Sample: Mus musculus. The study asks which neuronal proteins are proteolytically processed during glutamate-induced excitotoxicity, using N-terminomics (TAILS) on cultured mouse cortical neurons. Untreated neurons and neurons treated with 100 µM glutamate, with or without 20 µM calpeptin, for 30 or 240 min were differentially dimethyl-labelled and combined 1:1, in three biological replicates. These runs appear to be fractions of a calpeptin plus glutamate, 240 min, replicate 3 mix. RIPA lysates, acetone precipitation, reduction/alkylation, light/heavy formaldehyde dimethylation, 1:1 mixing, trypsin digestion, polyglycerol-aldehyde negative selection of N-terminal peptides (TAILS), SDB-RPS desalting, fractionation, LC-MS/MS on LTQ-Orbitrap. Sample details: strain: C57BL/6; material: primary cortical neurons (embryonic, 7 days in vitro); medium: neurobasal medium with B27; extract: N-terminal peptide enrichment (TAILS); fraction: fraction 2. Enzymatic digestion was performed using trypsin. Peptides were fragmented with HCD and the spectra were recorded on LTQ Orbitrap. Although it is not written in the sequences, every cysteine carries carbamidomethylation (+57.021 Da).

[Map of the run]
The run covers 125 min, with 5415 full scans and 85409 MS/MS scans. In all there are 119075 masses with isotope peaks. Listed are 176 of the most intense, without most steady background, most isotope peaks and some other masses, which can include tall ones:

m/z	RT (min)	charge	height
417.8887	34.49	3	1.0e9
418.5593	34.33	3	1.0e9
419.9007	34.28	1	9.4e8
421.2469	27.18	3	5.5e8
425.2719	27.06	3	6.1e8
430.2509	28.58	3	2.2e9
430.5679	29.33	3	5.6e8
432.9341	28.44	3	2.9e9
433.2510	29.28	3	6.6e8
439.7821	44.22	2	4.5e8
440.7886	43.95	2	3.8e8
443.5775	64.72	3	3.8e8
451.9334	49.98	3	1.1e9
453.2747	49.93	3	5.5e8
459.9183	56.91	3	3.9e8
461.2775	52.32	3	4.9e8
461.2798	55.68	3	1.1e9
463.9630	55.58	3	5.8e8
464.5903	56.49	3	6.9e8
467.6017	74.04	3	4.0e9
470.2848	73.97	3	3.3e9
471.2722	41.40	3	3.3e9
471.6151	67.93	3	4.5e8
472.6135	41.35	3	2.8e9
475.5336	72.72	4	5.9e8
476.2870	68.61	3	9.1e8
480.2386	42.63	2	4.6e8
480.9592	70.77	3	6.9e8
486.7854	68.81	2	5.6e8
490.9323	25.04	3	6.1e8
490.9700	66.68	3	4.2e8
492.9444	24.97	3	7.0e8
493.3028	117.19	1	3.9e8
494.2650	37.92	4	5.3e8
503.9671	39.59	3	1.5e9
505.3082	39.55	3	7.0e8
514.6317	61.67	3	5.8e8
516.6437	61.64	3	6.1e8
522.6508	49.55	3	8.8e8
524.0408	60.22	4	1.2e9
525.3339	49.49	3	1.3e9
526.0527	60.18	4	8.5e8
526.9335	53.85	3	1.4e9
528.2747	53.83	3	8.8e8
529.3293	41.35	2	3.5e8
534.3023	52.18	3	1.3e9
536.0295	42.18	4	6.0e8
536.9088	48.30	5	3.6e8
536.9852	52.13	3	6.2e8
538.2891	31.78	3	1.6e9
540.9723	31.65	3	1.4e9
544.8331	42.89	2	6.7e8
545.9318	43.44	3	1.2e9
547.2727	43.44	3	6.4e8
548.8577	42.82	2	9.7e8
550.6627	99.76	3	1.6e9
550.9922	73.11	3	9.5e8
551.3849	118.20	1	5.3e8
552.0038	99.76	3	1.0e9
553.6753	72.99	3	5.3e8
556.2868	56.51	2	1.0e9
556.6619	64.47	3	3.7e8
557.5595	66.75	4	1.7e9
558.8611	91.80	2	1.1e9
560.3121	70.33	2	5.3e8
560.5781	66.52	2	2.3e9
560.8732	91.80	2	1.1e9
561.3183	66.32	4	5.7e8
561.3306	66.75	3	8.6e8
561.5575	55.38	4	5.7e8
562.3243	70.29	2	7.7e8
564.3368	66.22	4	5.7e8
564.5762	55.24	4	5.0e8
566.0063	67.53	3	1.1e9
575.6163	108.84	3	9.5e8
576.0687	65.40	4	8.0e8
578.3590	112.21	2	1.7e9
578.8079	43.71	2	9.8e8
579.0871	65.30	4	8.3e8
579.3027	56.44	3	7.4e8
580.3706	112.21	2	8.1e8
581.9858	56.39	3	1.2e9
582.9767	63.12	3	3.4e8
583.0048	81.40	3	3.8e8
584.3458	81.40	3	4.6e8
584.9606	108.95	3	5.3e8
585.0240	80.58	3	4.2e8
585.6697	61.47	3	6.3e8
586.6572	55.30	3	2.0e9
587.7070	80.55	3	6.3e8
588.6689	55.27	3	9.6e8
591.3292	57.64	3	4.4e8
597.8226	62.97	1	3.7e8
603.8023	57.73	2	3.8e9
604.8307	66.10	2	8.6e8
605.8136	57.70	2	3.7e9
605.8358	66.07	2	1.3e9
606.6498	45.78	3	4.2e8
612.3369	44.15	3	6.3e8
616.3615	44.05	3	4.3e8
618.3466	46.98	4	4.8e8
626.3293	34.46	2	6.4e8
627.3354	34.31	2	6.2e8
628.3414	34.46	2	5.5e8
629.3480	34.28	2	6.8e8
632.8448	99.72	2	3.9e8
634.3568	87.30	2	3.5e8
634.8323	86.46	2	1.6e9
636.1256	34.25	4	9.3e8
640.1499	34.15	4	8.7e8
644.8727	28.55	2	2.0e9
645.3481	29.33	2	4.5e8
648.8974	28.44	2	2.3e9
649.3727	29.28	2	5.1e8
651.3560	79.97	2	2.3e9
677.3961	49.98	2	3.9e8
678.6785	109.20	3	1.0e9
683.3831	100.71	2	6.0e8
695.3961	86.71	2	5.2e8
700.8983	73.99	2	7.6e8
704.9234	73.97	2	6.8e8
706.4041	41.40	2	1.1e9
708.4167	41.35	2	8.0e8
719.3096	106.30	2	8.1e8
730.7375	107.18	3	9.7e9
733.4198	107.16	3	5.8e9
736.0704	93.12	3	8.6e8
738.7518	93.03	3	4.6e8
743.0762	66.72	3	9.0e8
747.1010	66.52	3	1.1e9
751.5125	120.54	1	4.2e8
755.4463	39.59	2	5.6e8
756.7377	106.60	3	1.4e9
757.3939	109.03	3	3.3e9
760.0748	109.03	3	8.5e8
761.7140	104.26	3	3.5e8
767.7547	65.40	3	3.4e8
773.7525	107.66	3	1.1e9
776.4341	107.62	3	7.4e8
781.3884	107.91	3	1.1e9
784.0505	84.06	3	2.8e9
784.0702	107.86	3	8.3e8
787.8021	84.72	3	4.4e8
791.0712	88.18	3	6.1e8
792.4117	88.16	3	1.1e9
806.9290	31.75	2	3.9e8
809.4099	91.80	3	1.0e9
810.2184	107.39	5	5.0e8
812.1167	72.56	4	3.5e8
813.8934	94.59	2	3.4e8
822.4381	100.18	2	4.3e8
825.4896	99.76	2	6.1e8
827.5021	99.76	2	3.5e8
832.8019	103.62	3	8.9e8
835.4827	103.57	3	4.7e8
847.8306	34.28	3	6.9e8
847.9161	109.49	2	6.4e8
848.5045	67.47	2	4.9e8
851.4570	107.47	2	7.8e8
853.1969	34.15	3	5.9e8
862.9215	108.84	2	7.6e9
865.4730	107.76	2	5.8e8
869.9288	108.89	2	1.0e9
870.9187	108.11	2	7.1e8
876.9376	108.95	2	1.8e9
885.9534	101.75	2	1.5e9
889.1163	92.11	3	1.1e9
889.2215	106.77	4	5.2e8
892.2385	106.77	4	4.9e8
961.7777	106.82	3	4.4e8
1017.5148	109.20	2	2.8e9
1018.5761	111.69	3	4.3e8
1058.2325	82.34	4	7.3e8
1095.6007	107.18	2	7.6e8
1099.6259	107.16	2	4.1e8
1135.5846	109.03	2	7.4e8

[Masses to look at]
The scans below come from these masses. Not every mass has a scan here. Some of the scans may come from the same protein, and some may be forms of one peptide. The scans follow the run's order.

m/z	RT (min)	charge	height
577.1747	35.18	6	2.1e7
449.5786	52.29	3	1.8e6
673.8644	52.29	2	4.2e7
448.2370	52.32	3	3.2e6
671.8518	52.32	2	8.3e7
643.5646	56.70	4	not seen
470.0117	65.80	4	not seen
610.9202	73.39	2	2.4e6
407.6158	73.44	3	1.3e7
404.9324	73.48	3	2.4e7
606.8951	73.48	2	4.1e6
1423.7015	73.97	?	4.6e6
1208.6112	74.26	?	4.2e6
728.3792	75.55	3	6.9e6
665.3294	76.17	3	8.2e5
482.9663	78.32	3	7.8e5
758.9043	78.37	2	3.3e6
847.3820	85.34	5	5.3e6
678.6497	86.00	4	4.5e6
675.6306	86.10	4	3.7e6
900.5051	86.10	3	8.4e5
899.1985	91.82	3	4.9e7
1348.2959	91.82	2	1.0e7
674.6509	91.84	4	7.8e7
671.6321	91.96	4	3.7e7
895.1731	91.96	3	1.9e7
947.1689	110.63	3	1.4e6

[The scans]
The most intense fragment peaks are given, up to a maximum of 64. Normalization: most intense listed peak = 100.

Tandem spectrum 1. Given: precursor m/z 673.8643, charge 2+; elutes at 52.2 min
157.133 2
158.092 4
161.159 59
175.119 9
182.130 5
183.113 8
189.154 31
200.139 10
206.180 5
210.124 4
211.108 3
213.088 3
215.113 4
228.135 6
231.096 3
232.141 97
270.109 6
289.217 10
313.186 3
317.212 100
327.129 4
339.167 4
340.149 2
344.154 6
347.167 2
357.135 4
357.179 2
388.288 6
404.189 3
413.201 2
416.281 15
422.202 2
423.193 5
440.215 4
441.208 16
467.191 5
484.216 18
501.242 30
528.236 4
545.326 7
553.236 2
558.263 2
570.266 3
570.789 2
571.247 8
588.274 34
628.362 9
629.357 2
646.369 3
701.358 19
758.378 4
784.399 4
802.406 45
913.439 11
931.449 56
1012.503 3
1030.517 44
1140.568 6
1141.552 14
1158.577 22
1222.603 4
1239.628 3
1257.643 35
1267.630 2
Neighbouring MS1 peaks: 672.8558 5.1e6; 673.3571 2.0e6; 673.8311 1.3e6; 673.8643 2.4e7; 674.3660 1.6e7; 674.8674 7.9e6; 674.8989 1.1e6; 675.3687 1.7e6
Peak annotations: b3 at 317.212, y2 at 232.141, a2 at 161.159, y9 at 931.449, y8 at 802.406, y10 at 1030.517, y12 at 1257.643, y6 at 588.274, b2 at 189.154, y5 at 501.242, y11 at 1158.577, y7 at 701.358, y5-NH3 at 484.216, b4 at 416.281, y11-NH3 at 1141.552, y9-H2O at 913.439, VQ-CO internal at 200.139, a3 at 289.217, y1 at 175.119, b6-H2O at 628.362, y6-NH3 at 571.247, b5 at 545.326, VQ internal at 228.135, y11-H2O at 1140.568, PGD internal at 270.109, a4 at 388.288, y1-NH3 at 158.092, QVE-H2O internal at 339.167, y2-NH3 at 215.113, PGDG internal at 327.129, y8-H2O at 784.399, ET-H2O internal at 213.088, y4 at 404.189, y6-H2O at 570.266, y10-H2O at 1012.503, ET internal at 231.096, y12-H2O at 1239.628, b6 at 646.369, QVE internal at 357.179, y11-H2O++ at 570.789, y3 at 347.167
ID: [Dimethyl:2H(4)]-GVQVETISPGDGR
Confidence: 0.90
Lower-ranked matches: none in contention
From: Peptidyl-prolyl cis-trans isomerase FKBP1A (Fkbp1a, P26883)

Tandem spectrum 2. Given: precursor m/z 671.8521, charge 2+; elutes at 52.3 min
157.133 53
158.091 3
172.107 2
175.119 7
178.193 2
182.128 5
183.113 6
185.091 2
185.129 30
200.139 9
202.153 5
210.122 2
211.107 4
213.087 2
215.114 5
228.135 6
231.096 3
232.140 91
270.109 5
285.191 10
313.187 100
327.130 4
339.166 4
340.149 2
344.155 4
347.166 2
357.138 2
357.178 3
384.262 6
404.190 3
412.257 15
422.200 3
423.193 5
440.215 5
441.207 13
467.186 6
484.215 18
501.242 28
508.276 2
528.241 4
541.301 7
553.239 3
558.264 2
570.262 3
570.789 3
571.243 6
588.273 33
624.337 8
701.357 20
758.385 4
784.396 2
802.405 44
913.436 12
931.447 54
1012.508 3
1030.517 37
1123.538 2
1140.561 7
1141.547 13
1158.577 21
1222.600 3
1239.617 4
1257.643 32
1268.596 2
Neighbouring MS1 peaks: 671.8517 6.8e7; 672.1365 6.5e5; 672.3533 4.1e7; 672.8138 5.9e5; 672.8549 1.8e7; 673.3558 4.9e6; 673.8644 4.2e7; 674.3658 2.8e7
Compared with scan 1, this peptide measures about 4.02 Da lighter. Shared peaks include that scan's y5, y6, y7, y8, y9, y10, y11 and y12. Shifted by that mass: that scan's b2 to 185.129, b3 to 313.187, b4 to 412.257, b5 to 541.301.
Peak annotations: b3 at 313.187, y2 at 232.140, y9 at 931.447, a2 at 157.133, y8 at 802.405, y10 at 1030.517, y6 at 588.273, y12 at 1257.643, b2 at 185.129, y5 at 501.242, y11 at 1158.577, y7 at 701.357, y5-NH3 at 484.215, b4 at 412.257, y11-NH3 at 1141.547, y9-H2O at 913.436, a3 at 285.191, VQ-CO internal at 200.139, b6-H2O at 624.337, y11-H2O at 1140.561, y1 at 175.119, b5 at 541.301, a4 at 384.262, VQ internal at 228.135, y6-NH3 at 571.243, PGD internal at 270.109, y2-NH3 at 215.114, PGDG internal at 327.130, QVE-H2O internal at 339.166, y10-H2O at 1012.508, y6-H2O at 570.262, y4 at 404.190, QVE internal at 357.178, y1-NH3 at 158.091, y11-H2O++ at 570.789, ET internal at 231.096, y8-H2O at 784.396, SPGD internal at 357.138, y3 at 347.166, SP internal at 185.091, ET-H2O internal at 213.087
ID: [Dimethyl]-GVQVETISPGDGR
Confidence: 0.90
Lower-ranked matches: none in contention
From: Peptidyl-prolyl cis-trans isomerase FKBP1A (Fkbp1a, P26883)

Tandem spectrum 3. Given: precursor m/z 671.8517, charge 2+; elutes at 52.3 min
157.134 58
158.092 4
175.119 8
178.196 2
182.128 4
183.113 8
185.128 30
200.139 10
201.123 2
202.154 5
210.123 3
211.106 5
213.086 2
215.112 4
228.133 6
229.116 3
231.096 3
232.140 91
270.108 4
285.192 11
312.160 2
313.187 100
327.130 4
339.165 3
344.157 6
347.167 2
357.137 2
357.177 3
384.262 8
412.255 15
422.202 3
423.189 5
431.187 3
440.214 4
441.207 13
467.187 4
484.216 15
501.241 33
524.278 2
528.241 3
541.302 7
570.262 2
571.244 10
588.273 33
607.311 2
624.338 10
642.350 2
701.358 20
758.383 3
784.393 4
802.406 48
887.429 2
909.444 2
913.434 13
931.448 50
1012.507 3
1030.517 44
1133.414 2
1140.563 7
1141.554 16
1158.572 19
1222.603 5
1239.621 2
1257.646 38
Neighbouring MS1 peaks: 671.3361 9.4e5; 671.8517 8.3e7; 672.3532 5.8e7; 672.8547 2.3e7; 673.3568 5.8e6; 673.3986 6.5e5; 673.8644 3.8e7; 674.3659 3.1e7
The same precursor as scan 2 and at about the same time. Shared peaks include that scan's y5, y6, y7, y8, y9, y10, y11 and y12.
Peak annotations: b3 at 313.187, y2 at 232.140, a2 at 157.134, y9 at 931.448, y8 at 802.406, y10 at 1030.517, y12 at 1257.646, y6 at 588.273, y5 at 501.241, b2 at 185.128, y7 at 701.358, y11 at 1158.572, y11-NH3 at 1141.554, y5-NH3 at 484.216, b4 at 412.255, y9-H2O at 913.434, a3 at 285.192, VQ-CO internal at 200.139, b6-H2O at 624.338, y6-NH3 at 571.244, IS-H2O internal at 183.113, y1 at 175.119, a4 at 384.262, y11-H2O at 1140.563, b5 at 541.302, VQ internal at 228.133, VE-H2O internal at 211.106, PGD internal at 270.108, PGDG internal at 327.130, y2-NH3 at 215.112, y1-NH3 at 158.092, y8-H2O at 784.393, QVE internal at 357.177, ET internal at 231.096, QVE-H2O internal at 339.165, y10-H2O at 1012.507, VE internal at 229.116, y12-H2O at 1239.621, y6-H2O at 570.262, b6 at 642.350, ET-H2O internal at 213.086, IS internal at 201.123, y3 at 347.167
ID: [Dimethyl]-GVQVETISPGDGR
Confidence: 0.90
Lower-ranked matches: none in contention
From: Peptidyl-prolyl cis-trans isomerase FKBP1A (Fkbp1a, P26883)

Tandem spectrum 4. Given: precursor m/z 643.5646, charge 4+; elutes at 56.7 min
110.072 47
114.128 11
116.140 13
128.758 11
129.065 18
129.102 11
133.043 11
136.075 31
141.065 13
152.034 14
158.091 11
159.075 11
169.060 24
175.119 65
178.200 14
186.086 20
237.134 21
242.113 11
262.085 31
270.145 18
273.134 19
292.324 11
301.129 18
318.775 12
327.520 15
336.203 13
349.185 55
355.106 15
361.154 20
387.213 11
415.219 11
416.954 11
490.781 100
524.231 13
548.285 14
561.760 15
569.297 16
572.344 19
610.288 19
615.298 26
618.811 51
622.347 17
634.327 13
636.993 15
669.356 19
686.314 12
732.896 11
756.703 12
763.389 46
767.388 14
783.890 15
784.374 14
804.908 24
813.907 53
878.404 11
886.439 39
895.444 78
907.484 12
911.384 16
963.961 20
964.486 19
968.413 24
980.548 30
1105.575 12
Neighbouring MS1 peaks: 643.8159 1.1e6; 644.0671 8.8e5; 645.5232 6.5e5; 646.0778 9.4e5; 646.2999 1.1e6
Peak annotations: y8++ at 490.781, y15++ at 895.444, y1 at 175.119, y3 at 349.185, y14++ at 813.907, imm(H) at 110.072, y13++ at 763.389, y15-H2O++ at 886.439, imm(Y) at 136.075, TC internal at 262.085, y8 at 980.548, y14-H2O++ at 804.908, b2-NH3 at 169.060, VH internal at 237.134, b2 at 186.086, TCV internal at 361.154, y16++ at 963.961, HY-CO internal at 273.134, y11++ at 669.356, HY internal at 301.129, y8+++ at 327.520, y9++ at 548.285, TG-H2O internal at 141.065, VVH internal at 336.203, imm(C(cam)) at 133.043, a2 at 158.091, TG internal at 159.075
ID: GQTCVVHYTGMLEDGK[Dimethyl]K[Dimethyl]FDSSR
Confidence: 0.35
Lower-ranked matches: another sequence or form 0.65
From: Peptidyl-prolyl cis-trans isomerase FKBP1A (Fkbp1a, P26883), if the peptide is right

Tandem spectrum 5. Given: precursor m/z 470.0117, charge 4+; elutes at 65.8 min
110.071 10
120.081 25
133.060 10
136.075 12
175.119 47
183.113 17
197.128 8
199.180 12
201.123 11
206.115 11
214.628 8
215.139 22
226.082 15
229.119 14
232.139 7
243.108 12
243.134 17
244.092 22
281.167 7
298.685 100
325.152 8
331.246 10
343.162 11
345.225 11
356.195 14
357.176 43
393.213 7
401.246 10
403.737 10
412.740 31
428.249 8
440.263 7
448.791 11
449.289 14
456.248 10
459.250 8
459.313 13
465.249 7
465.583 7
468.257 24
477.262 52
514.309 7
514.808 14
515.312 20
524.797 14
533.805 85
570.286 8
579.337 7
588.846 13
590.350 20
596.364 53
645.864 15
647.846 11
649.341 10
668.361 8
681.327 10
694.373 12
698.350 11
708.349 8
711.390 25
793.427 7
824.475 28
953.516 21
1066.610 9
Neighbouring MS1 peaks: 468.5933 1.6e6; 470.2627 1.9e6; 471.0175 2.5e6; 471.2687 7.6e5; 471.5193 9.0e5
Peak annotations: y4++ at 298.685, y8++ at 533.805, y4 at 596.364, y7++ at 477.262, y1 at 175.119, b3 at 357.176, y6++ at 412.740, y6 at 824.475, y5 at 711.390, y7-H2O++ at 468.257, LE-CO internal at 215.139, DQ internal at 244.092, y7 at 953.516, y9++ at 590.350, LE internal at 243.134, y10-NH3++ at 645.864, y8-H2O++ at 524.797, b2 at 229.119, NQL internal at 356.195, NQ internal at 243.108, a2 at 201.123, DQV internal at 343.162, b6 at 698.350, y6-H2O++ at 403.737, y2 at 331.246, b4 at 456.248, b6-NH3 at 681.327, imm(H) at 110.071, y8 at 1066.610, b5 at 570.286, a4 at 428.249, y4-NH3 at 579.337, b7-H2O at 793.427
ID: IDQVNQLLELDHQK[Dimethyl]R
Confidence: 0.90
Lower-ranked matches: none in contention
From: COP9 signalosome complex subunit 2 (Cops2, P61202)

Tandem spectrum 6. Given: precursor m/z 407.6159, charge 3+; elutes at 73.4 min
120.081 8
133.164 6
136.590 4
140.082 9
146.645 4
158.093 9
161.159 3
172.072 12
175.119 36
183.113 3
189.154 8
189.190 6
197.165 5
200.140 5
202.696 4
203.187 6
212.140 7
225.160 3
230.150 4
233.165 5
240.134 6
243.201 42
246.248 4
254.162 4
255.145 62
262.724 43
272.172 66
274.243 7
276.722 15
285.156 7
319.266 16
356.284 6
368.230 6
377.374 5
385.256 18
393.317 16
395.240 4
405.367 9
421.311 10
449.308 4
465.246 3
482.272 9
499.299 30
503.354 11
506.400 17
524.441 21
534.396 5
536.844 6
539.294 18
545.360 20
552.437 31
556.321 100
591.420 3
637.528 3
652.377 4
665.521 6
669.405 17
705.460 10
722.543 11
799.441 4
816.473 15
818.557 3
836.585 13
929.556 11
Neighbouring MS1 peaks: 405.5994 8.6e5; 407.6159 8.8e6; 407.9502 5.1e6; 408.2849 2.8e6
Peak annotations: y5 at 556.321, y2 at 272.172, y2-NH3 at 255.145, y1 at 175.119, b4 at 552.437, y4 at 499.299, a4 at 524.441, y9++ at 545.360, y5-NH3 at 539.294, y3 at 385.256, y6 at 669.405, b4++ at 276.722, y7 at 816.473, b7 at 836.585, GN internal at 172.072, y8 at 929.556, b6 at 722.543, K[Dimethyl:2H(4)]LF internal at 421.311, y4-NH3 at 482.272, y1-NH3 at 158.093, b3 at 405.367, imm(F) at 120.081, IGN internal at 285.156, K[Dimethyl:2H(4)]L internal at 274.243, b5 at 665.521, y3-NH3 at 368.230, y9-NH3++ at 536.844, b3++ at 203.187, a3 at 377.374, K[Dimethyl:2H(4)]LFI internal at 534.396, y2-H2O at 254.162, K[Dimethyl:2H(4)]L-CO internal at 246.248, y6-NH3 at 652.377, y7-NH3 at 799.441, b2++ at 146.645, y2++ at 136.590, a5 at 637.528
ID: [Dimethyl:2H(4)]-VK[Dimethyl:2H(4)]LFIGNLPR
Confidence: 0.90
Lower-ranked matches: none in contention
From: RNA-binding protein 4B (Rbm4b, Q8VE92) (or a close relative)

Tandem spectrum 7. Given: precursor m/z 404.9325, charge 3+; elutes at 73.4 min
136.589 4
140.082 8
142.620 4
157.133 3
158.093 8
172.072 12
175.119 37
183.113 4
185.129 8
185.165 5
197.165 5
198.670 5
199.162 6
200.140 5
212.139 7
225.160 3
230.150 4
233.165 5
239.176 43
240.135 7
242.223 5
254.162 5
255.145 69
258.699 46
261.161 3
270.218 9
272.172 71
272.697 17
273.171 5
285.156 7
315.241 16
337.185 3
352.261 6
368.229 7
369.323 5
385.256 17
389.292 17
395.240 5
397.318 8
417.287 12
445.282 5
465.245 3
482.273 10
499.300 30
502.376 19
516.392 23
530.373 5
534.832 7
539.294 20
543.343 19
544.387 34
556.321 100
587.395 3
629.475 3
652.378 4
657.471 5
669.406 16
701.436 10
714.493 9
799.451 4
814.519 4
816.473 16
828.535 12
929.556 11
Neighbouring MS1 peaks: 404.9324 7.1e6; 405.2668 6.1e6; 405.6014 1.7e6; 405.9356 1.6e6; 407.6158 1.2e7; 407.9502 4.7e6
Relative to scan 6, this peptide measures about 8.05 Da lighter. Recurring here: scan 6's y2, y2++, y3, y4, y5, y6, y7 and y8. Shifted by that mass, divided by the ion's charge: that scan's b2++ to 142.620, b3 to 397.318, b3++ to 199.162, b4 to 544.387, b4++ to 272.697.
Peak annotations: y5 at 556.321, y2 at 272.172, y2-NH3 at 255.145, y1 at 175.119, b4 at 544.387, y4 at 499.300, a4 at 516.392, y5-NH3 at 539.294, y9++ at 543.343, y3 at 385.256, b4++ at 272.697, y6 at 669.406, y7 at 816.473, GN internal at 172.072, b7 at 828.535, K[Dimethyl]LF internal at 417.287, y8 at 929.556, y4-NH3 at 482.273, b6 at 714.493, K[Dimethyl]L internal at 270.218, y1-NH3 at 158.093, b3 at 397.318, IGN internal at 285.156, y3-NH3 at 368.229, y9-NH3++ at 534.832, b3++ at 199.162, LF-CO internal at 233.165, b5 at 657.471, a3 at 369.323, y2-H2O at 254.162, K[Dimethyl]LFI internal at 530.373, K[Dimethyl]L-CO internal at 242.223, y7-NH3 at 799.451, y2++ at 136.589, y6-NH3 at 652.378, b2++ at 142.620, LF internal at 261.161, a5 at 629.475
ID: [Dimethyl]-VK[Dimethyl]LFIGNLPR
Confidence: 0.90
Lower-ranked matches: none in contention
From: RNA-binding protein 4B (Rbm4b, Q8VE92) (or a close relative)

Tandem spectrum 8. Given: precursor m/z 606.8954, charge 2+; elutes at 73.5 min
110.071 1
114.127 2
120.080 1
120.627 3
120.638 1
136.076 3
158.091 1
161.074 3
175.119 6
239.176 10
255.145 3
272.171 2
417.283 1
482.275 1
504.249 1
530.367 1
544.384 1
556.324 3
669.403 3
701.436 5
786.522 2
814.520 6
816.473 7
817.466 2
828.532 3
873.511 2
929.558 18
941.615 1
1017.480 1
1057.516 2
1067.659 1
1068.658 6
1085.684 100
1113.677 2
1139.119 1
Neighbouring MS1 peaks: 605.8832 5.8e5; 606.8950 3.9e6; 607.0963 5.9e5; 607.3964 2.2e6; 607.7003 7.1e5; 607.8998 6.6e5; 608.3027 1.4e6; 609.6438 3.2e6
Same neutral mass as scan 7, at another charge and at about the same time. Shared peaks include scan 7's b4, b7, y1, y2, y5, y6, y7 and y8.
Peak annotations: y9 at 1085.684, y8 at 929.558, y7 at 816.473, y9-NH3 at 1068.658, y1 at 175.119, y2-NH3 at 255.145, b7 at 828.532, y5 at 556.324, y6 at 669.403, y2 at 272.171, imm(F) at 120.080, b8 at 941.615, K[Dimethyl]LF internal at 417.283, y1-NH3 at 158.091, y4-NH3 at 482.275, b4 at 544.384, K[Dimethyl]LFI internal at 530.367
ID: [Dimethyl]-VK[Dimethyl]LFIGNLPR
Confidence: 0.90
Lower-ranked matches: none in contention
From: RNA-binding protein 4B (Rbm4b, Q8VE92) (or a close relative)

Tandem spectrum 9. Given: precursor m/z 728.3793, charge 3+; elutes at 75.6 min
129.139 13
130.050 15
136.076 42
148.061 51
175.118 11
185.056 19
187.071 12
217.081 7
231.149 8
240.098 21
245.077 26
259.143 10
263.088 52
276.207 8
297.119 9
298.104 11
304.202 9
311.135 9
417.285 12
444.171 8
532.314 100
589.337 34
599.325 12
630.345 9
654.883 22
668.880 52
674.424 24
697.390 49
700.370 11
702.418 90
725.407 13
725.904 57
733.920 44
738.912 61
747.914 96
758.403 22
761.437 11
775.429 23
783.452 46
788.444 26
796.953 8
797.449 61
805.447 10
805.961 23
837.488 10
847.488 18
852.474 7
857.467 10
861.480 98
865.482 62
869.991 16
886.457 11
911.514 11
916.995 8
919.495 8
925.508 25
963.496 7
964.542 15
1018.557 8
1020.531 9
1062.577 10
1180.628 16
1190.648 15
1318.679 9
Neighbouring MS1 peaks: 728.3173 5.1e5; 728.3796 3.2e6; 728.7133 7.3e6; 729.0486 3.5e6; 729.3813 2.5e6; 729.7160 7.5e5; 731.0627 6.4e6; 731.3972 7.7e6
Peak annotations: b4 at 532.314, b15++ at 861.480, b13++ at 747.914, b6 at 702.418, b7 at 865.482, b14++ at 797.449, b13-H2O++ at 738.912, b11++ at 668.880, y2 at 263.088, y1 at 148.061, b12++ at 697.390, imm(Y) at 136.076, b5 at 589.337, b14-H2O++ at 788.444, y2-H2O at 245.077, b16++ at 925.508, a6 at 674.424, b10 at 1180.628, y1-H2O at 130.050, a1 at 129.139, AD internal at 187.071, b3 at 417.285, a7 at 837.488, b2 at 304.202, b16-NH3++ at 916.995, a2 at 276.207, y4-H2O at 444.171, b15-H2O++ at 852.474, SE internal at 217.081
ID: K[Dimethyl]FLDGIYVSEK[Dimethyl]GTVQQADE
Confidence: 0.80
Lower-ranked matches: [Dimethyl]-KFLDGIYVSEK[Dimethyl]GTVQQADE 0.05
The fragments leave the site open.
From: Large ribosomal subunit protein uL6 (Rpl9, P51410)

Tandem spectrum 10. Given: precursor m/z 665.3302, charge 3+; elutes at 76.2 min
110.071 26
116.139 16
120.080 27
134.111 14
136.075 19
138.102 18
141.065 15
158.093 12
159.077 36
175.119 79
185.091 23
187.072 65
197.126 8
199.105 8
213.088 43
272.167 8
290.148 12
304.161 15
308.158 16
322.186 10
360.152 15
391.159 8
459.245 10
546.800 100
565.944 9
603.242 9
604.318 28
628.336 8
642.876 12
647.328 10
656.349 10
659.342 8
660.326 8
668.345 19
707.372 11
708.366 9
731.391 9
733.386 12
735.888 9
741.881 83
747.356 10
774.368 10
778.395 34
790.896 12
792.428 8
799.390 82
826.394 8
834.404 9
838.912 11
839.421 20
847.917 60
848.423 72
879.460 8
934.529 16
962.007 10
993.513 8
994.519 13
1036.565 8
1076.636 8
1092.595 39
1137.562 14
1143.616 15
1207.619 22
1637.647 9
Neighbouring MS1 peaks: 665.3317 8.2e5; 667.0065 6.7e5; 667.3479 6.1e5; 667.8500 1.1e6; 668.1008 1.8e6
Peak annotations: y9++ at 546.800, y12++ at 741.881, y13++ at 799.390, y1 at 175.119, y14++ M+1 at 848.423, b2 at 187.072, y14++ at 847.917, PD internal at 213.088, y9 at 1092.595, a2 at 159.077, y6 at 778.395, y10++ at 604.318, imm(F) at 120.080, imm(H) at 110.071, PD-CO internal at 185.091, y10 at 1207.619, y14-H2O++ M+1 at 839.421, y11++ at 668.345, y7 at 934.529, y1-NH3 at 158.093, y14-H2O++ at 838.912, y2 at 322.186, y3 at 459.245, PDFQD internal at 603.242, DFQ internal at 391.159, y11-H2O++ at 659.342
ID: GELPDFQDGTK[Dimethyl]ATFHFR
Confidence: 0.90
Lower-ranked matches: none in contention
From: AH receptor-interacting protein (Aip, O08915)

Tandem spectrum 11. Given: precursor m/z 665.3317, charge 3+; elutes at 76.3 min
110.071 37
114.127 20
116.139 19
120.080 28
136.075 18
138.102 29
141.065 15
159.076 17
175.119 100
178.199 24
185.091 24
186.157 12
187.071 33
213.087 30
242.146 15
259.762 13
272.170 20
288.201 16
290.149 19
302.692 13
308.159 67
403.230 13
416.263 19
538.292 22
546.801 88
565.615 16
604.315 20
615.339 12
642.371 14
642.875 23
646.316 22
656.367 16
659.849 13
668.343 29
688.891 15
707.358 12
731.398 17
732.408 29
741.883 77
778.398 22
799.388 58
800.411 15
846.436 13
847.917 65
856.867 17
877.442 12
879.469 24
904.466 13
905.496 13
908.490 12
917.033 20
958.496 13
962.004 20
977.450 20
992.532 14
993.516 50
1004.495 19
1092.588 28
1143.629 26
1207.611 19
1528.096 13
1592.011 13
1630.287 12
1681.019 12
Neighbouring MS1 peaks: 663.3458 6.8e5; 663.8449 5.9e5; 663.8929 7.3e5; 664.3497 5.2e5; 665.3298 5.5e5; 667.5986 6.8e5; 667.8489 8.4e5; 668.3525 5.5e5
Same precursor as scan 10 and at about the same time. The peaks in common include that scan's y9, y9++, y10, y10++, y11++, y12++, y13++ and y14++.
Peak annotations: y1 at 175.119, y9++ at 546.801, y12++ at 741.883, y14++ at 847.917, y13++ at 799.388, imm(H) at 110.071, b2 at 187.071, PD internal at 213.087, y11++ at 668.343, imm(F) at 120.080, y9 at 1092.588, PD-CO internal at 185.091, y9-NH3++ at 538.292, y6 at 778.398, y10++ at 604.315, y10 at 1207.611, a2 at 159.076, y14+++ at 565.615, y15++ at 904.466, y5 at 707.358
ID: GELPDFQDGTK[Dimethyl]ATFHFR
Confidence: 0.85
Lower-ranked matches: another sequence or form 0.15
From: AH receptor-interacting protein (Aip, O08915)

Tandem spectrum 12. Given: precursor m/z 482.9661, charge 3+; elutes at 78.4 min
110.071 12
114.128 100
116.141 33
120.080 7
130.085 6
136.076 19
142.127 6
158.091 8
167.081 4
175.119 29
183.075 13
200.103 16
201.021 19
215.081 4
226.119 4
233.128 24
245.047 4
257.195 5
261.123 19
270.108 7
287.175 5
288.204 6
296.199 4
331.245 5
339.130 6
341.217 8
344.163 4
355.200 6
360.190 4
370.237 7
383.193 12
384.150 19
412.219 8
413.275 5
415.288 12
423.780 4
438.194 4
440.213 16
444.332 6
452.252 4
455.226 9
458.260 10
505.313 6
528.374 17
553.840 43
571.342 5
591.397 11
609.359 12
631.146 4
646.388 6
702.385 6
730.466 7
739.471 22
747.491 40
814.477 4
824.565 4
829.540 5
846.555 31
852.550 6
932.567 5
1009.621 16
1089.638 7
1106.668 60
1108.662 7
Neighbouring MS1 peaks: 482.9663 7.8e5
Peak annotations: a1 at 114.128, y9 at 1106.668, y9++ at 553.840, y6 at 747.491, y7 at 846.555, y1 at 175.119, PY-CO internal at 233.128, imm(Y) at 136.076, PY internal at 261.123, y8 at 1009.621, AQ internal at 200.103, y10-NH3++ at 609.359, y4 at 591.397, y1-NH3 at 158.091, b3 at 341.217, y9-NH3 at 1089.638, y6-NH3 at 730.466, imm(F) at 120.080, y3 at 444.332, y8++ at 505.313, y7-NH3 at 829.540, y2 at 331.245, QP internal at 226.119, y4++ at 296.199, PYV internal at 360.190, y7++ at 423.780
ID: [Dimethyl]-LAQPYVGVFLK[Dimethyl]R
Confidence: 0.90
Lower-ranked matches: none in contention
From: Lon protease homolog, mitochondrial (Lonp1, Q8CGK3)

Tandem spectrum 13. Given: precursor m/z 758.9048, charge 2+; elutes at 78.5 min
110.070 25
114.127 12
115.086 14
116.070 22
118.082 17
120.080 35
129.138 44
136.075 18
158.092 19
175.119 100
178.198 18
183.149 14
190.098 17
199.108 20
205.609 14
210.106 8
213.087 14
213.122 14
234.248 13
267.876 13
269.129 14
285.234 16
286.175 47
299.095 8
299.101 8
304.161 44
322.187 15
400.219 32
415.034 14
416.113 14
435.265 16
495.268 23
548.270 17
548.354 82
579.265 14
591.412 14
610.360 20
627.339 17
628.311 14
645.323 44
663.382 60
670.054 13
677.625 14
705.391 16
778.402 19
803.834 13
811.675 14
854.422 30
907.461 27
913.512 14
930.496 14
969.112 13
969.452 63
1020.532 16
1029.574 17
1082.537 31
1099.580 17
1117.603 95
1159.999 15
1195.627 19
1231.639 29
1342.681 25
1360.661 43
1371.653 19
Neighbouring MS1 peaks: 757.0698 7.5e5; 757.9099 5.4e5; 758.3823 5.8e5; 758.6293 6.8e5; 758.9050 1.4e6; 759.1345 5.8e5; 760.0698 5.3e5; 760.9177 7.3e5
Peak annotations: y1 at 175.119, y9 at 1117.603, y4 at 548.354, b8 at 969.452, y5 at 663.382, b2 at 286.175, a1 at 129.138, y11 at 1360.661, imm(F) at 120.080, b3 at 400.219, b9 at 1082.537, b7 at 854.422, y10 at 1231.639, y7 at 907.461, b11 at 1342.681, b5 at 610.360, y1-NH3 at 158.092, y6 at 778.402, b10 at 1195.627, y9-H2O at 1099.580, y8 at 1020.532, y3 at 435.265, y2 at 322.187
ID: [Dimethyl]-KENPIEDDLIFR
Confidence: 0.55
Lower-ranked matches: K[Dimethyl]ENPIEDDLIFR 0.35
The fragments leave the site open.
From: Tripartite motif-containing protein 2 (Trim2, Q9ESN6)

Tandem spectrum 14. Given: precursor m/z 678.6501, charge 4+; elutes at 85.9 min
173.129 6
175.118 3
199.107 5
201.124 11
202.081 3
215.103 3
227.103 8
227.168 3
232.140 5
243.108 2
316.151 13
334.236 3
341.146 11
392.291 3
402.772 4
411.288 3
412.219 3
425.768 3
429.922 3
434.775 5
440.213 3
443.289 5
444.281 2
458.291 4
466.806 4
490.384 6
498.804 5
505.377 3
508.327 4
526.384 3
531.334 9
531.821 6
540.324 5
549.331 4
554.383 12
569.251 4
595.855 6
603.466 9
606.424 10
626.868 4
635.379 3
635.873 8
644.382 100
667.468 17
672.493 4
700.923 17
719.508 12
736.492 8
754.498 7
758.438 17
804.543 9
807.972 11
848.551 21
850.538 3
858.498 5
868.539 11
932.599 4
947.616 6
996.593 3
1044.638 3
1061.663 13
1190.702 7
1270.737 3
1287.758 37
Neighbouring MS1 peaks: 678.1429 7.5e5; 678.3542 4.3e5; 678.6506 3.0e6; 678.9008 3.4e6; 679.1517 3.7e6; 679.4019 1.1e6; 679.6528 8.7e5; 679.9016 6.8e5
Peak annotations: y11++ at 644.382, y11 at 1287.758, y7 at 848.551, b5 at 667.468, y13++ at 758.438, y12++ at 700.923, TVD internal at 316.151, y9 at 1061.663, b4 at 554.383, y6 at 719.508, b7 at 868.539, y14++ at 807.972, LS internal at 201.124, PEN internal at 341.146, y5 at 606.424, b7-CH4SO at 804.543, b5-CH4SO at 603.466, y9++ at 531.334, b6-H2O at 736.492, PE internal at 227.103, y11-NH3++ at 635.873, y10 at 1190.702, b6 at 754.498, y8 at 947.616, y10++ at 595.855, LS-CO internal at 173.129, b4-CH4SO at 490.384, PE-CO internal at 199.107, b8++ at 498.804, y2 at 232.140, b9-H2O++ at 540.324, y15++ at 858.498, b7++ at 434.775, b9++ at 549.331, b8-CH4SO at 932.599, VD internal at 215.103, y4 at 505.377, PENV internal at 440.213, y11+++ at 429.922, b7-H2O++ at 425.768, SN internal at 202.081, y11-NH3 at 1270.737, y1 at 175.118, y3 at 392.291, b8 at 996.593, b7-H2O at 850.538, y11-H2O++ at 635.379, y9-NH3 at 1044.638, a4 at 526.384, b5++ at 334.236, NQ internal at 243.108
ID: [Dimethyl:2H(4)]-M[Oxidation]K[Dimethyl:2H(4)]TILSNQTVDIPENVEITLK[Dimethyl:2H(4)]GR
Confidence: 0.90
Lower-ranked matches: none in contention
From: Large ribosomal subunit protein uL6 (Rpl9, P51410)

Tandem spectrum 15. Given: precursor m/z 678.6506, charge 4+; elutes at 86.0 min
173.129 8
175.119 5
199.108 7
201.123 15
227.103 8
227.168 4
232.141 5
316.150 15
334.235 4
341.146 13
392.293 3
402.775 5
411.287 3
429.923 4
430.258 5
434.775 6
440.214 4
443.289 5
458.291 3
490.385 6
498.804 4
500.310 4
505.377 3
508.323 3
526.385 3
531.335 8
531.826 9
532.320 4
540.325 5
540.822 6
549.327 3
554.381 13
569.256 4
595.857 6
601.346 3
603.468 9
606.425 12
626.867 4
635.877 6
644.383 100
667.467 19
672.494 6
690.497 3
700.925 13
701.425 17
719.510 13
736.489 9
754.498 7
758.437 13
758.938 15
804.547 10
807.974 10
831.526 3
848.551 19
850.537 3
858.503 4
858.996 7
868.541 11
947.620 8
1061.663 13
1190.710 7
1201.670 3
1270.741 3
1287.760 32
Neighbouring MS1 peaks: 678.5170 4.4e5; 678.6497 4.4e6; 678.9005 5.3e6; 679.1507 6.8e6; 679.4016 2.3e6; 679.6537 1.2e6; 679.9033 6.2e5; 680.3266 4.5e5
The same precursor as scan 14 and at about the same time. Shared peaks include scan 14's y10++, y11, y11++, y11+++, y12++, y13++, y14++ and y15++.
Peak annotations: y11++ at 644.383, y11 at 1287.760, y7 at 848.551, b5 at 667.467, y12++ M+1 at 701.425, LS internal at 201.123, TVD internal at 316.150, y13++ M+1 at 758.938, b4 at 554.381, y12++ at 700.925, y13++ at 758.437, y6 at 719.510, y9 at 1061.663, PEN internal at 341.146, y5 at 606.425, b7 at 868.541, y14++ at 807.974, b7-CH4SO at 804.547, b5-CH4SO at 603.468, b6-H2O at 736.489, PE internal at 227.103, y9++ at 531.335, y8 at 947.620, LS-CO internal at 173.129, b6 at 754.498, y10 at 1190.710, PE-CO internal at 199.108, b9-H2O++ M+1 at 540.822, b4-CH4SO at 490.385, y10++ at 595.857, b7++ at 434.775, y2 at 232.141, y1 at 175.119, b9-H2O++ at 540.325, y11+++ M+1 at 430.258, b8++ at 498.804, y15++ at 858.503, PENV internal at 440.214, b5++ at 334.235, y11+++ at 429.923, PENVE internal at 569.256, b6-CH4SO at 690.497, a4 at 526.385, b7-H2O at 850.537, y3 at 392.293, b9++ at 549.327, y11-NH3 at 1270.741, y4 at 505.377, y7-NH3 at 831.526
ID: [Dimethyl:2H(4)]-M[Oxidation]K[Dimethyl:2H(4)]TILSNQTVDIPENVEITLK[Dimethyl:2H(4)]GR
Confidence: 0.90
Lower-ranked matches: none in contention
From: Large ribosomal subunit protein uL6 (Rpl9, P51410)

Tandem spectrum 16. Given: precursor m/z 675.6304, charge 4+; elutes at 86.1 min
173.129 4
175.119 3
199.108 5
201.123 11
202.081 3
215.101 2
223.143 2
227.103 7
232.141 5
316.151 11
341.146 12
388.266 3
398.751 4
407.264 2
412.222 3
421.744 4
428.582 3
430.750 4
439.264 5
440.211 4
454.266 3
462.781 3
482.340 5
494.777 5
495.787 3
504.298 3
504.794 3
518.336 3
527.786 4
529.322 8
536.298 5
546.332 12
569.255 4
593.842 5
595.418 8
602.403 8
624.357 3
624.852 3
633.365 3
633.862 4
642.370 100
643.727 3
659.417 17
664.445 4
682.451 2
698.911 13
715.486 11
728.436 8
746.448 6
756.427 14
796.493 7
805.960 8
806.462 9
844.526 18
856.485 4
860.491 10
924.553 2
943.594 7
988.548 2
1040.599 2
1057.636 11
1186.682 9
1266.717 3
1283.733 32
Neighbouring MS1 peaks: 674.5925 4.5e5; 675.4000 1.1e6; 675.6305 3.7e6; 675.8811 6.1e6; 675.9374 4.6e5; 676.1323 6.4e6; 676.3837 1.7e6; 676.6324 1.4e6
Peak annotations: y11++ at 642.370, y11 at 1283.733, y7 at 844.526, b5 at 659.417, y13++ at 756.427, y12++ at 698.911, b4 at 546.332, PEN internal at 341.146, y9 at 1057.636, LS internal at 201.123, TVD internal at 316.151, y6 at 715.486, b7 at 860.491, y14++ M+1 at 806.462, y10 at 1186.682, b5-CH4SO at 595.418, y14++ at 805.960, y5 at 602.403, y9++ at 529.322, b6-H2O at 728.436, b7-CH4SO at 796.493, PE internal at 227.103, y8 at 943.594, b6 at 746.448, b9-H2O++ at 536.298, b8++ at 494.777, y10++ at 593.842, PE-CO internal at 199.108, y2 at 232.141, y11-NH3++ at 633.862, y15++ at 856.485, b7++ at 430.750, PENVE internal at 569.255, b7-H2O++ at 421.744, LS-CO internal at 173.129, PENV internal at 440.211, y1 at 175.119, y11+++ at 428.582, y11-NH3 at 1266.717, a4 at 518.336, SN internal at 202.081, y11-H2O++ at 633.365, y3 at 388.266, VD internal at 215.101, b8-CH4SO at 924.553, b8 at 988.548, b6-CH4SO at 682.451
ID: [Dimethyl]-M[Oxidation]K[Dimethyl]TILSNQTVDIPENVEITLK[Dimethyl]GR
Confidence: 0.90
Lower-ranked matches: none in contention
From: Large ribosomal subunit protein uL6 (Rpl9, P51410)

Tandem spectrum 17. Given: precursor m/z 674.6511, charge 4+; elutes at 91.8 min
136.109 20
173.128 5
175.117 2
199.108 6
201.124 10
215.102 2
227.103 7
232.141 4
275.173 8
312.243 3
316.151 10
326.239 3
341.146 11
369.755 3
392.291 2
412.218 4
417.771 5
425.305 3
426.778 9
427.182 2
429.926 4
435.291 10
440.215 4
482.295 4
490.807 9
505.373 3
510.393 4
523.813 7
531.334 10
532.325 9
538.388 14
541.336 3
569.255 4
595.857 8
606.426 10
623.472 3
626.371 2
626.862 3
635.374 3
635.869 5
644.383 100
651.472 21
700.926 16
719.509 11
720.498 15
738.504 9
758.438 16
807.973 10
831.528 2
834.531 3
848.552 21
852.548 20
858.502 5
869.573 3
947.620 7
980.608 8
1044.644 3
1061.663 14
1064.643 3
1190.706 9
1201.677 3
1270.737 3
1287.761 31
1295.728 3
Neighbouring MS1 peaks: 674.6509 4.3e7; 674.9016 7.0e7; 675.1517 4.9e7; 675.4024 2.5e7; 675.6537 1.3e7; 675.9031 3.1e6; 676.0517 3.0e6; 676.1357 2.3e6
Compared with scan 14, this peptide measures about 16.00 Da lighter. The peaks in common include scan 14's y10++, y11, y11++, y11+++, y12++, y13++, y14++ and y15++. Moved by the same mass, divided by the ion's charge: scan 14's b4 to 538.388, b5 to 651.472, b5++ to 326.239, b6 to 738.504, b7 to 852.548.
Peak annotations: y11++ at 644.383, y11 at 1287.761, b5 at 651.472, y7 at 848.552, a1 at 136.109, b7 at 852.548, y12++ at 700.926, y13++ at 758.438, b6-H2O at 720.498, y9 at 1061.663, b4 at 538.388, PEN internal at 341.146, y6 at 719.509, y5 at 606.426, LS internal at 201.124, TVD internal at 316.151, y9++ at 531.334, y14++ at 807.973, y10 at 1190.706, b9-H2O++ at 532.325, b7++ at 426.778, b6 at 738.504, b8++ at 490.807, b8 at 980.608, y10++ at 595.857, PE internal at 227.103, y8 at 947.620, PE-CO internal at 199.108, y11-NH3++ at 635.869, y15++ at 858.502, LS-CO internal at 173.128, b7-H2O++ at 417.771, y2 at 232.141, a4 at 510.393, b8-NH3++ at 482.295, PENVE internal at 569.255, y11+++ at 429.926, PENV internal at 440.215, b5++ at 326.239, b7-H2O at 834.531, y11-NH3 at 1270.737, b3 at 425.305, b9++ at 541.336, y4 at 505.373, y11-H2O++ at 635.374, y9-NH3 at 1044.644, b6++ at 369.755, y1 at 175.117, VD internal at 215.102, y3 at 392.291, y7-NH3 at 831.528
ID: [Dimethyl:2H(4)]-MK[Dimethyl:2H(4)]TILSNQTVDIPENVEITLK[Dimethyl:2H(4)]GR
Confidence: 0.90
Lower-ranked matches: none in contention
From: Large ribosomal subunit protein uL6 (Rpl9, P51410)

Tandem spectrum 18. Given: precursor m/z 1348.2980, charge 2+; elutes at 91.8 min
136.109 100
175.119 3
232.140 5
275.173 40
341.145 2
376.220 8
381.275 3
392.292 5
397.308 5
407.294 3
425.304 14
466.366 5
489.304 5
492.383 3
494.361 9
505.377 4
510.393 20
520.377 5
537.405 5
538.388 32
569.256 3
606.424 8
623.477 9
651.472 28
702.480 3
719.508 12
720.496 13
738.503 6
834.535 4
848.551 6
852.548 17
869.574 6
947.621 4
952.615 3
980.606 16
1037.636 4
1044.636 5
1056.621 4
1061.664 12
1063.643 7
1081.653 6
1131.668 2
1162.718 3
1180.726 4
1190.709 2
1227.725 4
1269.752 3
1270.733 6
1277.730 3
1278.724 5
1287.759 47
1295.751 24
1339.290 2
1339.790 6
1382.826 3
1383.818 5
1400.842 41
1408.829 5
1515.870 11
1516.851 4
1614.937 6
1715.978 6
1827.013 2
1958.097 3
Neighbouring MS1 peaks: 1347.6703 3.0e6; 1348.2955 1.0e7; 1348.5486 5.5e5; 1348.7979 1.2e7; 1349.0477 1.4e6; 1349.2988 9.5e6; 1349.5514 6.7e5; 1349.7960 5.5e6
Same neutral mass as scan 17, at another charge and at about the same time. Recurring here: that scan's y4, y5, y6, y7, y8, y9, y10 and y11.
Peak annotations: a1 at 136.109, y11 at 1287.759, y12 at 1400.842, b4 at 538.388, b5 at 651.472, b11 at 1295.751, a4 at 510.393, b7 at 852.548, b8 at 980.606, b3 at 425.304, b6-H2O at 720.496, y6 at 719.508, y9 at 1061.664, y13 at 1515.870, a5 at 623.477, y5 at 606.424, b9-H2O at 1063.643, y15 at 1715.978, prec-NH3++ at 1339.790, y11-NH3 at 1270.733, b9 at 1081.653, b6 at 738.503, y14 at 1614.937, y7 at 848.551, b11-NH3 at 1278.724, a3 at 397.308, b12 at 1408.829, b4-H2O at 520.377, y2 at 232.140, y9-NH3 at 1044.636, y12-NH3 at 1383.818, y3 at 392.292, y4 at 505.377, b7-H2O at 834.535, y8 at 947.621, b10 at 1180.726, y1 at 175.119, b11-H2O at 1277.730, y11-H2O at 1269.752, PENVE internal at 569.256, b3-H2O at 407.294, y6-NH3 at 702.480, y17 at 1958.097, y12-H2O at 1382.826, a8 at 952.615, b10-H2O at 1162.718, prec-H2O++ at 1339.290, PEN internal at 341.145, y10 at 1190.709, y16-NH3 at 1827.013
ID: [Dimethyl:2H(4)]-MK[Dimethyl:2H(4)]TILSNQTVDIPENVEITLK[Dimethyl:2H(4)]GR
Confidence: 0.90
Lower-ranked matches: none in contention
From: Large ribosomal subunit protein uL6 (Rpl9, P51410)

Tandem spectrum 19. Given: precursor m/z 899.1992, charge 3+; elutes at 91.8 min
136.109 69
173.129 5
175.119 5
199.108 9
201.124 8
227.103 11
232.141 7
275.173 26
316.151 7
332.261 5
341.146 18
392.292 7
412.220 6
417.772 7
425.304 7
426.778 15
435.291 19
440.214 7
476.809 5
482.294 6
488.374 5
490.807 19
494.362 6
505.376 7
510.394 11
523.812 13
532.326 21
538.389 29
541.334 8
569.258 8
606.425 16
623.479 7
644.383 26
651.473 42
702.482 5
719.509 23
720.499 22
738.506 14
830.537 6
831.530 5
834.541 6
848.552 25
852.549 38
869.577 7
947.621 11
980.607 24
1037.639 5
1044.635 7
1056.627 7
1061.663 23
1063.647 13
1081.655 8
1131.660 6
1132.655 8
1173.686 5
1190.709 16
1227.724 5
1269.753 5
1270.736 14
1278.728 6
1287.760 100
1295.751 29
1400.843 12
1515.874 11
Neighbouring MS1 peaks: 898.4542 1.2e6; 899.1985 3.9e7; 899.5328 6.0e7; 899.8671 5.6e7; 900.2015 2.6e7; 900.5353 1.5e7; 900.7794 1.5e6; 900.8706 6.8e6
The same neutral mass as scan 17, at another charge and at about the same time. The peaks in common include scan 17's y5, y6, y7, y8, y9, y10, y11 and y11++.
Peak annotations: y11 at 1287.760, a1 at 136.109, b5 at 651.473, b7 at 852.549, b11 at 1295.751, b4 at 538.389, y11++ at 644.383, y7 at 848.552, b8 at 980.607, y6 at 719.509, y9 at 1061.663, b6-H2O at 720.499, b9-H2O++ at 532.326, b8++ at 490.807, PEN internal at 341.146, y10 at 1190.709, y5 at 606.425, b7++ at 426.778, b6 at 738.506, y11-NH3 at 1270.736, b9-H2O at 1063.647, y12 at 1400.843, PE internal at 227.103, y8 at 947.621, a4 at 510.394, y13 at 1515.874, PE-CO internal at 199.108, PENVE internal at 569.258, b9++ at 541.334, b9 at 1081.655, LS internal at 201.124, y9-NH3 at 1044.635, TVD internal at 316.151, b3 at 425.304, y2 at 232.141, y4 at 505.376, a5 at 623.479, y3 at 392.292, PENV internal at 440.214, b7-H2O++ at 417.772, b11-NH3 at 1278.728, b7-H2O at 834.541, b8-NH3++ at 482.294, y7-H2O at 830.537, LS-CO internal at 173.129, y1 at 175.119, y7-NH3 at 831.530, y11-H2O at 1269.753, y10-NH3 at 1173.686, y6-NH3 at 702.482, K[Dimethyl:2H(4)]TIL internal at 488.374
ID: [Dimethyl:2H(4)]-MK[Dimethyl:2H(4)]TILSNQTVDIPENVEITLK[Dimethyl:2H(4)]GR
Confidence: 0.90
Lower-ranked matches: none in contention
From: Large ribosomal subunit protein uL6 (Rpl9, P51410)

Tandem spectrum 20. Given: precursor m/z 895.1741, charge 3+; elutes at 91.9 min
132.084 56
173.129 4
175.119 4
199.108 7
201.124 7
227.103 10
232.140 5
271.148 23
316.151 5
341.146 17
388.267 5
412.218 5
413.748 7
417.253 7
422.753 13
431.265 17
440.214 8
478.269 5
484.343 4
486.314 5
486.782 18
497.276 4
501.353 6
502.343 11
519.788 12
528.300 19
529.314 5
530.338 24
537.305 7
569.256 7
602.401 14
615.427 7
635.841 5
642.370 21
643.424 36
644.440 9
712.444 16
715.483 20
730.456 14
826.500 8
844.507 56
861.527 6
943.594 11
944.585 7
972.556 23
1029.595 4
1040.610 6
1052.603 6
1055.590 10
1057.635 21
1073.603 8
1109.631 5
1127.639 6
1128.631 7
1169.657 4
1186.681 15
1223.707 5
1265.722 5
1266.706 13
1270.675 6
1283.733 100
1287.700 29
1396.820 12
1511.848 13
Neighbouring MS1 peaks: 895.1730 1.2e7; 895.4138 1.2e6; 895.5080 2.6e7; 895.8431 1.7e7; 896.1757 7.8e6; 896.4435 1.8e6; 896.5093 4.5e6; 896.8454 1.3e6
Against scan 16, the neutral mass is about 15.99 Da lighter. Recurring here: scan 16's y3, y5, y6, y8, y9, y10, y11 and y11++. Shifted by that mass, divided by the ion's charge: scan 16's b4 to 530.338, b5 to 643.424, b6 to 730.456, b7++ to 422.753, b8 to 972.556.
Peak annotations: y11 at 1283.733, a1 at 132.084, b5 at 643.424, b11 at 1287.700, b4 at 530.338, b8 at 972.556, y9 at 1057.635, y11++ at 642.370, y6 at 715.483, b9-H2O++ at 528.300, b8++ at 486.782, PEN internal at 341.146, b6-H2O at 712.444, y10 at 1186.681, y5 at 602.401, b6 at 730.456, b7++ at 422.753, y13 at 1511.848, y11-NH3 at 1266.706, y12 at 1396.820, a4 at 502.343, y8 at 943.594, b9-H2O at 1055.590, PE internal at 227.103, b9 at 1073.603, PENV internal at 440.214, a5 at 615.427, PE-CO internal at 199.108, PENVE internal at 569.256, b3 at 417.253, b7-H2O++ at 413.748, b9++ at 537.305, LS internal at 201.124, y4 at 501.353, b11-NH3 at 1270.675, y9-NH3 at 1040.610, y11-H2O at 1265.722, y2 at 232.140, TVD internal at 316.151, b8-NH3++ at 478.269, y3 at 388.267, b11-NH3++ at 635.841, y1 at 175.119, y10-NH3 at 1169.657, LS-CO internal at 173.129
ID: [Dimethyl]-MK[Dimethyl]TILSNQTVDIPENVEITLK[Dimethyl]GR
Confidence: 0.90
Lower-ranked matches: none in contention
From: Large ribosomal subunit protein uL6 (Rpl9, P51410)

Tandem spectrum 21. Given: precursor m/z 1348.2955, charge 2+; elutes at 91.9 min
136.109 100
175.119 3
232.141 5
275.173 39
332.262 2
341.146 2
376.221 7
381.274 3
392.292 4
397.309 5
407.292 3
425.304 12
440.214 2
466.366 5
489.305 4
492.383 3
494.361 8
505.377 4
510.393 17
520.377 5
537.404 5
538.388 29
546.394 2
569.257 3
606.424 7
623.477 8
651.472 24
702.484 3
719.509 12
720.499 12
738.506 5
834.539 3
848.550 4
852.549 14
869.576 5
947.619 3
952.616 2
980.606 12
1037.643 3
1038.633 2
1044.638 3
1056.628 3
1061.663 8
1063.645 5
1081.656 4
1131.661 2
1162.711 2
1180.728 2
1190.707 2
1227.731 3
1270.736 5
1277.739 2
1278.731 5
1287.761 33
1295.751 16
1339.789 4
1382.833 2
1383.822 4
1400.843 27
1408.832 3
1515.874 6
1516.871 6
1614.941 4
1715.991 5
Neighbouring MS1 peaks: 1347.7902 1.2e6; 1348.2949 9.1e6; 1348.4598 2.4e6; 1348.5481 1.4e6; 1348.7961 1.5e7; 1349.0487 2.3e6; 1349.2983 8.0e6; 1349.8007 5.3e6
Same neutral mass as scan 19, in a different charge state and at about the same time. Shared peaks include scan 19's y6, y7, y8, y9, y10, y11, y12 and y13.
Peak annotations: a1 at 136.109, y11 at 1287.761, b4 at 538.388, y12 at 1400.843, b5 at 651.472, a4 at 510.393, b11 at 1295.751, b7 at 852.549, b6-H2O at 720.499, b3 at 425.304, y6 at 719.509, b8 at 980.606, y9 at 1061.663, a5 at 623.477, y5 at 606.424, y13 M+1 at 1516.871, y13 at 1515.874, b9-H2O at 1063.645, a3 at 397.309, y11-NH3 at 1270.736, b11-NH3 at 1278.731, b6 at 738.506, b4-H2O at 520.377, y2 at 232.141, y15 at 1715.991, y3 at 392.292, y7 at 848.550, b9 at 1081.656, y12-NH3 at 1383.822, y4 at 505.377, y14 at 1614.941, prec-NH3++ at 1339.789, PENVE internal at 569.257, y1 at 175.119, y9-NH3 at 1044.638, b3-H2O at 407.292, b7-H2O at 834.539, b12 at 1408.832, y8 at 947.619, y6-NH3 at 702.484, b11-H2O at 1277.739, PEN internal at 341.146, b10 at 1180.728, PENV internal at 440.214, y12-H2O at 1382.833, y10 at 1190.707, a8 at 952.616, b10-H2O at 1162.711
ID: [Dimethyl:2H(4)]-MK[Dimethyl:2H(4)]TILSNQTVDIPENVEITLK[Dimethyl:2H(4)]GR
Confidence: 0.90
Lower-ranked matches: none in contention
From: Large ribosomal subunit protein uL6 (Rpl9, P51410)

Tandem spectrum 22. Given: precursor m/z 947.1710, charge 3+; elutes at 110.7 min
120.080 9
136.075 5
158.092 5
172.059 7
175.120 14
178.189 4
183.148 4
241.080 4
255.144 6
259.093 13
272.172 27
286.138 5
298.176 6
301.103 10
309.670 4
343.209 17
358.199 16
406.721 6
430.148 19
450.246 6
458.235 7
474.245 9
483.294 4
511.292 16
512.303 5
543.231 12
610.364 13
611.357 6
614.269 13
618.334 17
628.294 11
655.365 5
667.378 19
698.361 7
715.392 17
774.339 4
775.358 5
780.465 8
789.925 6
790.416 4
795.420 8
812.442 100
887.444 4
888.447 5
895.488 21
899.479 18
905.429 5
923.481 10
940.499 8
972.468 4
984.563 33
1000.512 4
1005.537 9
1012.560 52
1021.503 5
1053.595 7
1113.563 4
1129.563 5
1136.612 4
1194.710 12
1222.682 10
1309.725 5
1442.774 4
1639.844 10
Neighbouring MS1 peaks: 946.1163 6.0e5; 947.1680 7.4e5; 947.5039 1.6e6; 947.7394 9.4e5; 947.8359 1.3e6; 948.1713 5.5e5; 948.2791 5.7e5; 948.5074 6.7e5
Peak annotations: y8 at 812.442, b10 at 1012.560, a10 at 984.563, b9 at 899.479, y6 at 618.334, y7 at 715.392, b5 at 511.292, y7++ at 358.199, y1 at 175.120, b17 at 1639.844, b12 at 1222.682, y9-NH3 at 923.481, imm(F) at 120.080, b20-H2O++ at 1005.537, y8-NH3 at 795.420, y9 at 940.499, y7-NH3 at 698.361, y10 at 1053.595, y4 at 450.246, b3 at 298.176, y8++ at 406.721, b13++ at 655.365, y1-NH3 at 158.092, b13 at 1309.725, y6++ at 309.670
ID: [Acetyl]-AALGRPFSGLPLSGSADFLQPPPAFAGR
Confidence: 0.99
Lower-ranked matches: none in contention
From: Coiled-coil domain-containing protein 117 (Ccdc117, Q6PB51)

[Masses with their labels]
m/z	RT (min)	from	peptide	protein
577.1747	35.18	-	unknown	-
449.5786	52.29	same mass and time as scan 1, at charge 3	[Dimethyl:2H(4)]-GVQVETISPGDGR	Fkbp1a
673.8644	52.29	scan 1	[Dimethyl:2H(4)]-GVQVETISPGDGR	Fkbp1a
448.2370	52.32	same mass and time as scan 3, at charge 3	[Dimethyl]-GVQVETISPGDGR	Fkbp1a
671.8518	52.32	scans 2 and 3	[Dimethyl]-GVQVETISPGDGR	Fkbp1a
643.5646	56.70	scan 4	GQTCVVHYTGMLEDGK[Dimethyl]K[Dimethyl]FDSSR (only a guess)	Fkbp1a, if the peptide is right
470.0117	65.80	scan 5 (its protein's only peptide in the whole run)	IDQVNQLLELDHQK[Dimethyl]R	Cops2 (rests on one peptide)
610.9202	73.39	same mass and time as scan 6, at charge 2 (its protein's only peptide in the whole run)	[Dimethyl:2H(4)]-VK[Dimethyl:2H(4)]LFIGNLPR	Rbm4b (or a close relative) (rests on one peptide)
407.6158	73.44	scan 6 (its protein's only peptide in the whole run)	[Dimethyl:2H(4)]-VK[Dimethyl:2H(4)]LFIGNLPR	Rbm4b (or a close relative) (rests on one peptide)
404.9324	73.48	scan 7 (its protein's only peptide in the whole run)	[Dimethyl]-VK[Dimethyl]LFIGNLPR	Rbm4b (or a close relative) (rests on one peptide)
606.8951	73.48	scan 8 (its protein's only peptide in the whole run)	[Dimethyl]-VK[Dimethyl]LFIGNLPR	Rbm4b (or a close relative) (rests on one peptide)
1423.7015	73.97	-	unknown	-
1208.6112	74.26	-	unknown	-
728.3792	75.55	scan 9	K[Dimethyl]FLDGIYVSEK[Dimethyl]GTVQQADE (site uncertain)	Rpl9
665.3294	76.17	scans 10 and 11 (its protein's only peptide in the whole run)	GELPDFQDGTK[Dimethyl]ATFHFR	Aip (rests on one peptide)
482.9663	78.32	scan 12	[Dimethyl]-LAQPYVGVFLK[Dimethyl]R	Lonp1
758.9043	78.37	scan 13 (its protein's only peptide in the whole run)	[Dimethyl]-KENPIEDDLIFR (site uncertain)	Trim2 (rests on one peptide)
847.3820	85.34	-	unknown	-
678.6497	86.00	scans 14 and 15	[Dimethyl:2H(4)]-M[Oxidation]K[Dimethyl:2H(4)]TILSNQTVDIPENVEITLK[Dimethyl:2H(4)]GR	Rpl9
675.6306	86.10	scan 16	[Dimethyl]-M[Oxidation]K[Dimethyl]TILSNQTVDIPENVEITLK[Dimethyl]GR	Rpl9
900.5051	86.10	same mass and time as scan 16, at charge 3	[Dimethyl]-M[Oxidation]K[Dimethyl]TILSNQTVDIPENVEITLK[Dimethyl]GR	Rpl9
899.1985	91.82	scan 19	[Dimethyl:2H(4)]-MK[Dimethyl:2H(4)]TILSNQTVDIPENVEITLK[Dimethyl:2H(4)]GR	Rpl9
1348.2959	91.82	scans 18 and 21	[Dimethyl:2H(4)]-MK[Dimethyl:2H(4)]TILSNQTVDIPENVEITLK[Dimethyl:2H(4)]GR	Rpl9
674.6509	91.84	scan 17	[Dimethyl:2H(4)]-MK[Dimethyl:2H(4)]TILSNQTVDIPENVEITLK[Dimethyl:2H(4)]GR	Rpl9
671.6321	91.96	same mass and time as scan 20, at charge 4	[Dimethyl]-MK[Dimethyl]TILSNQTVDIPENVEITLK[Dimethyl]GR	Rpl9
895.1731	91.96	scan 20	[Dimethyl]-MK[Dimethyl]TILSNQTVDIPENVEITLK[Dimethyl]GR	Rpl9
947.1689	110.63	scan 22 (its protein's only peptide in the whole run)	[Acetyl]-AALGRPFSGLPLSGSADFLQPPPAFAGR	Ccdc117 (rests on one peptide)

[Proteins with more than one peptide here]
- Scans 9, 14, 15, 16, 17, 18, 19, 20 and 21: 2 peptides of Large ribosomal subunit protein uL6 (Rpl9, P51410). These scans cover residues 1-23 and 174-192 of its 192 residues.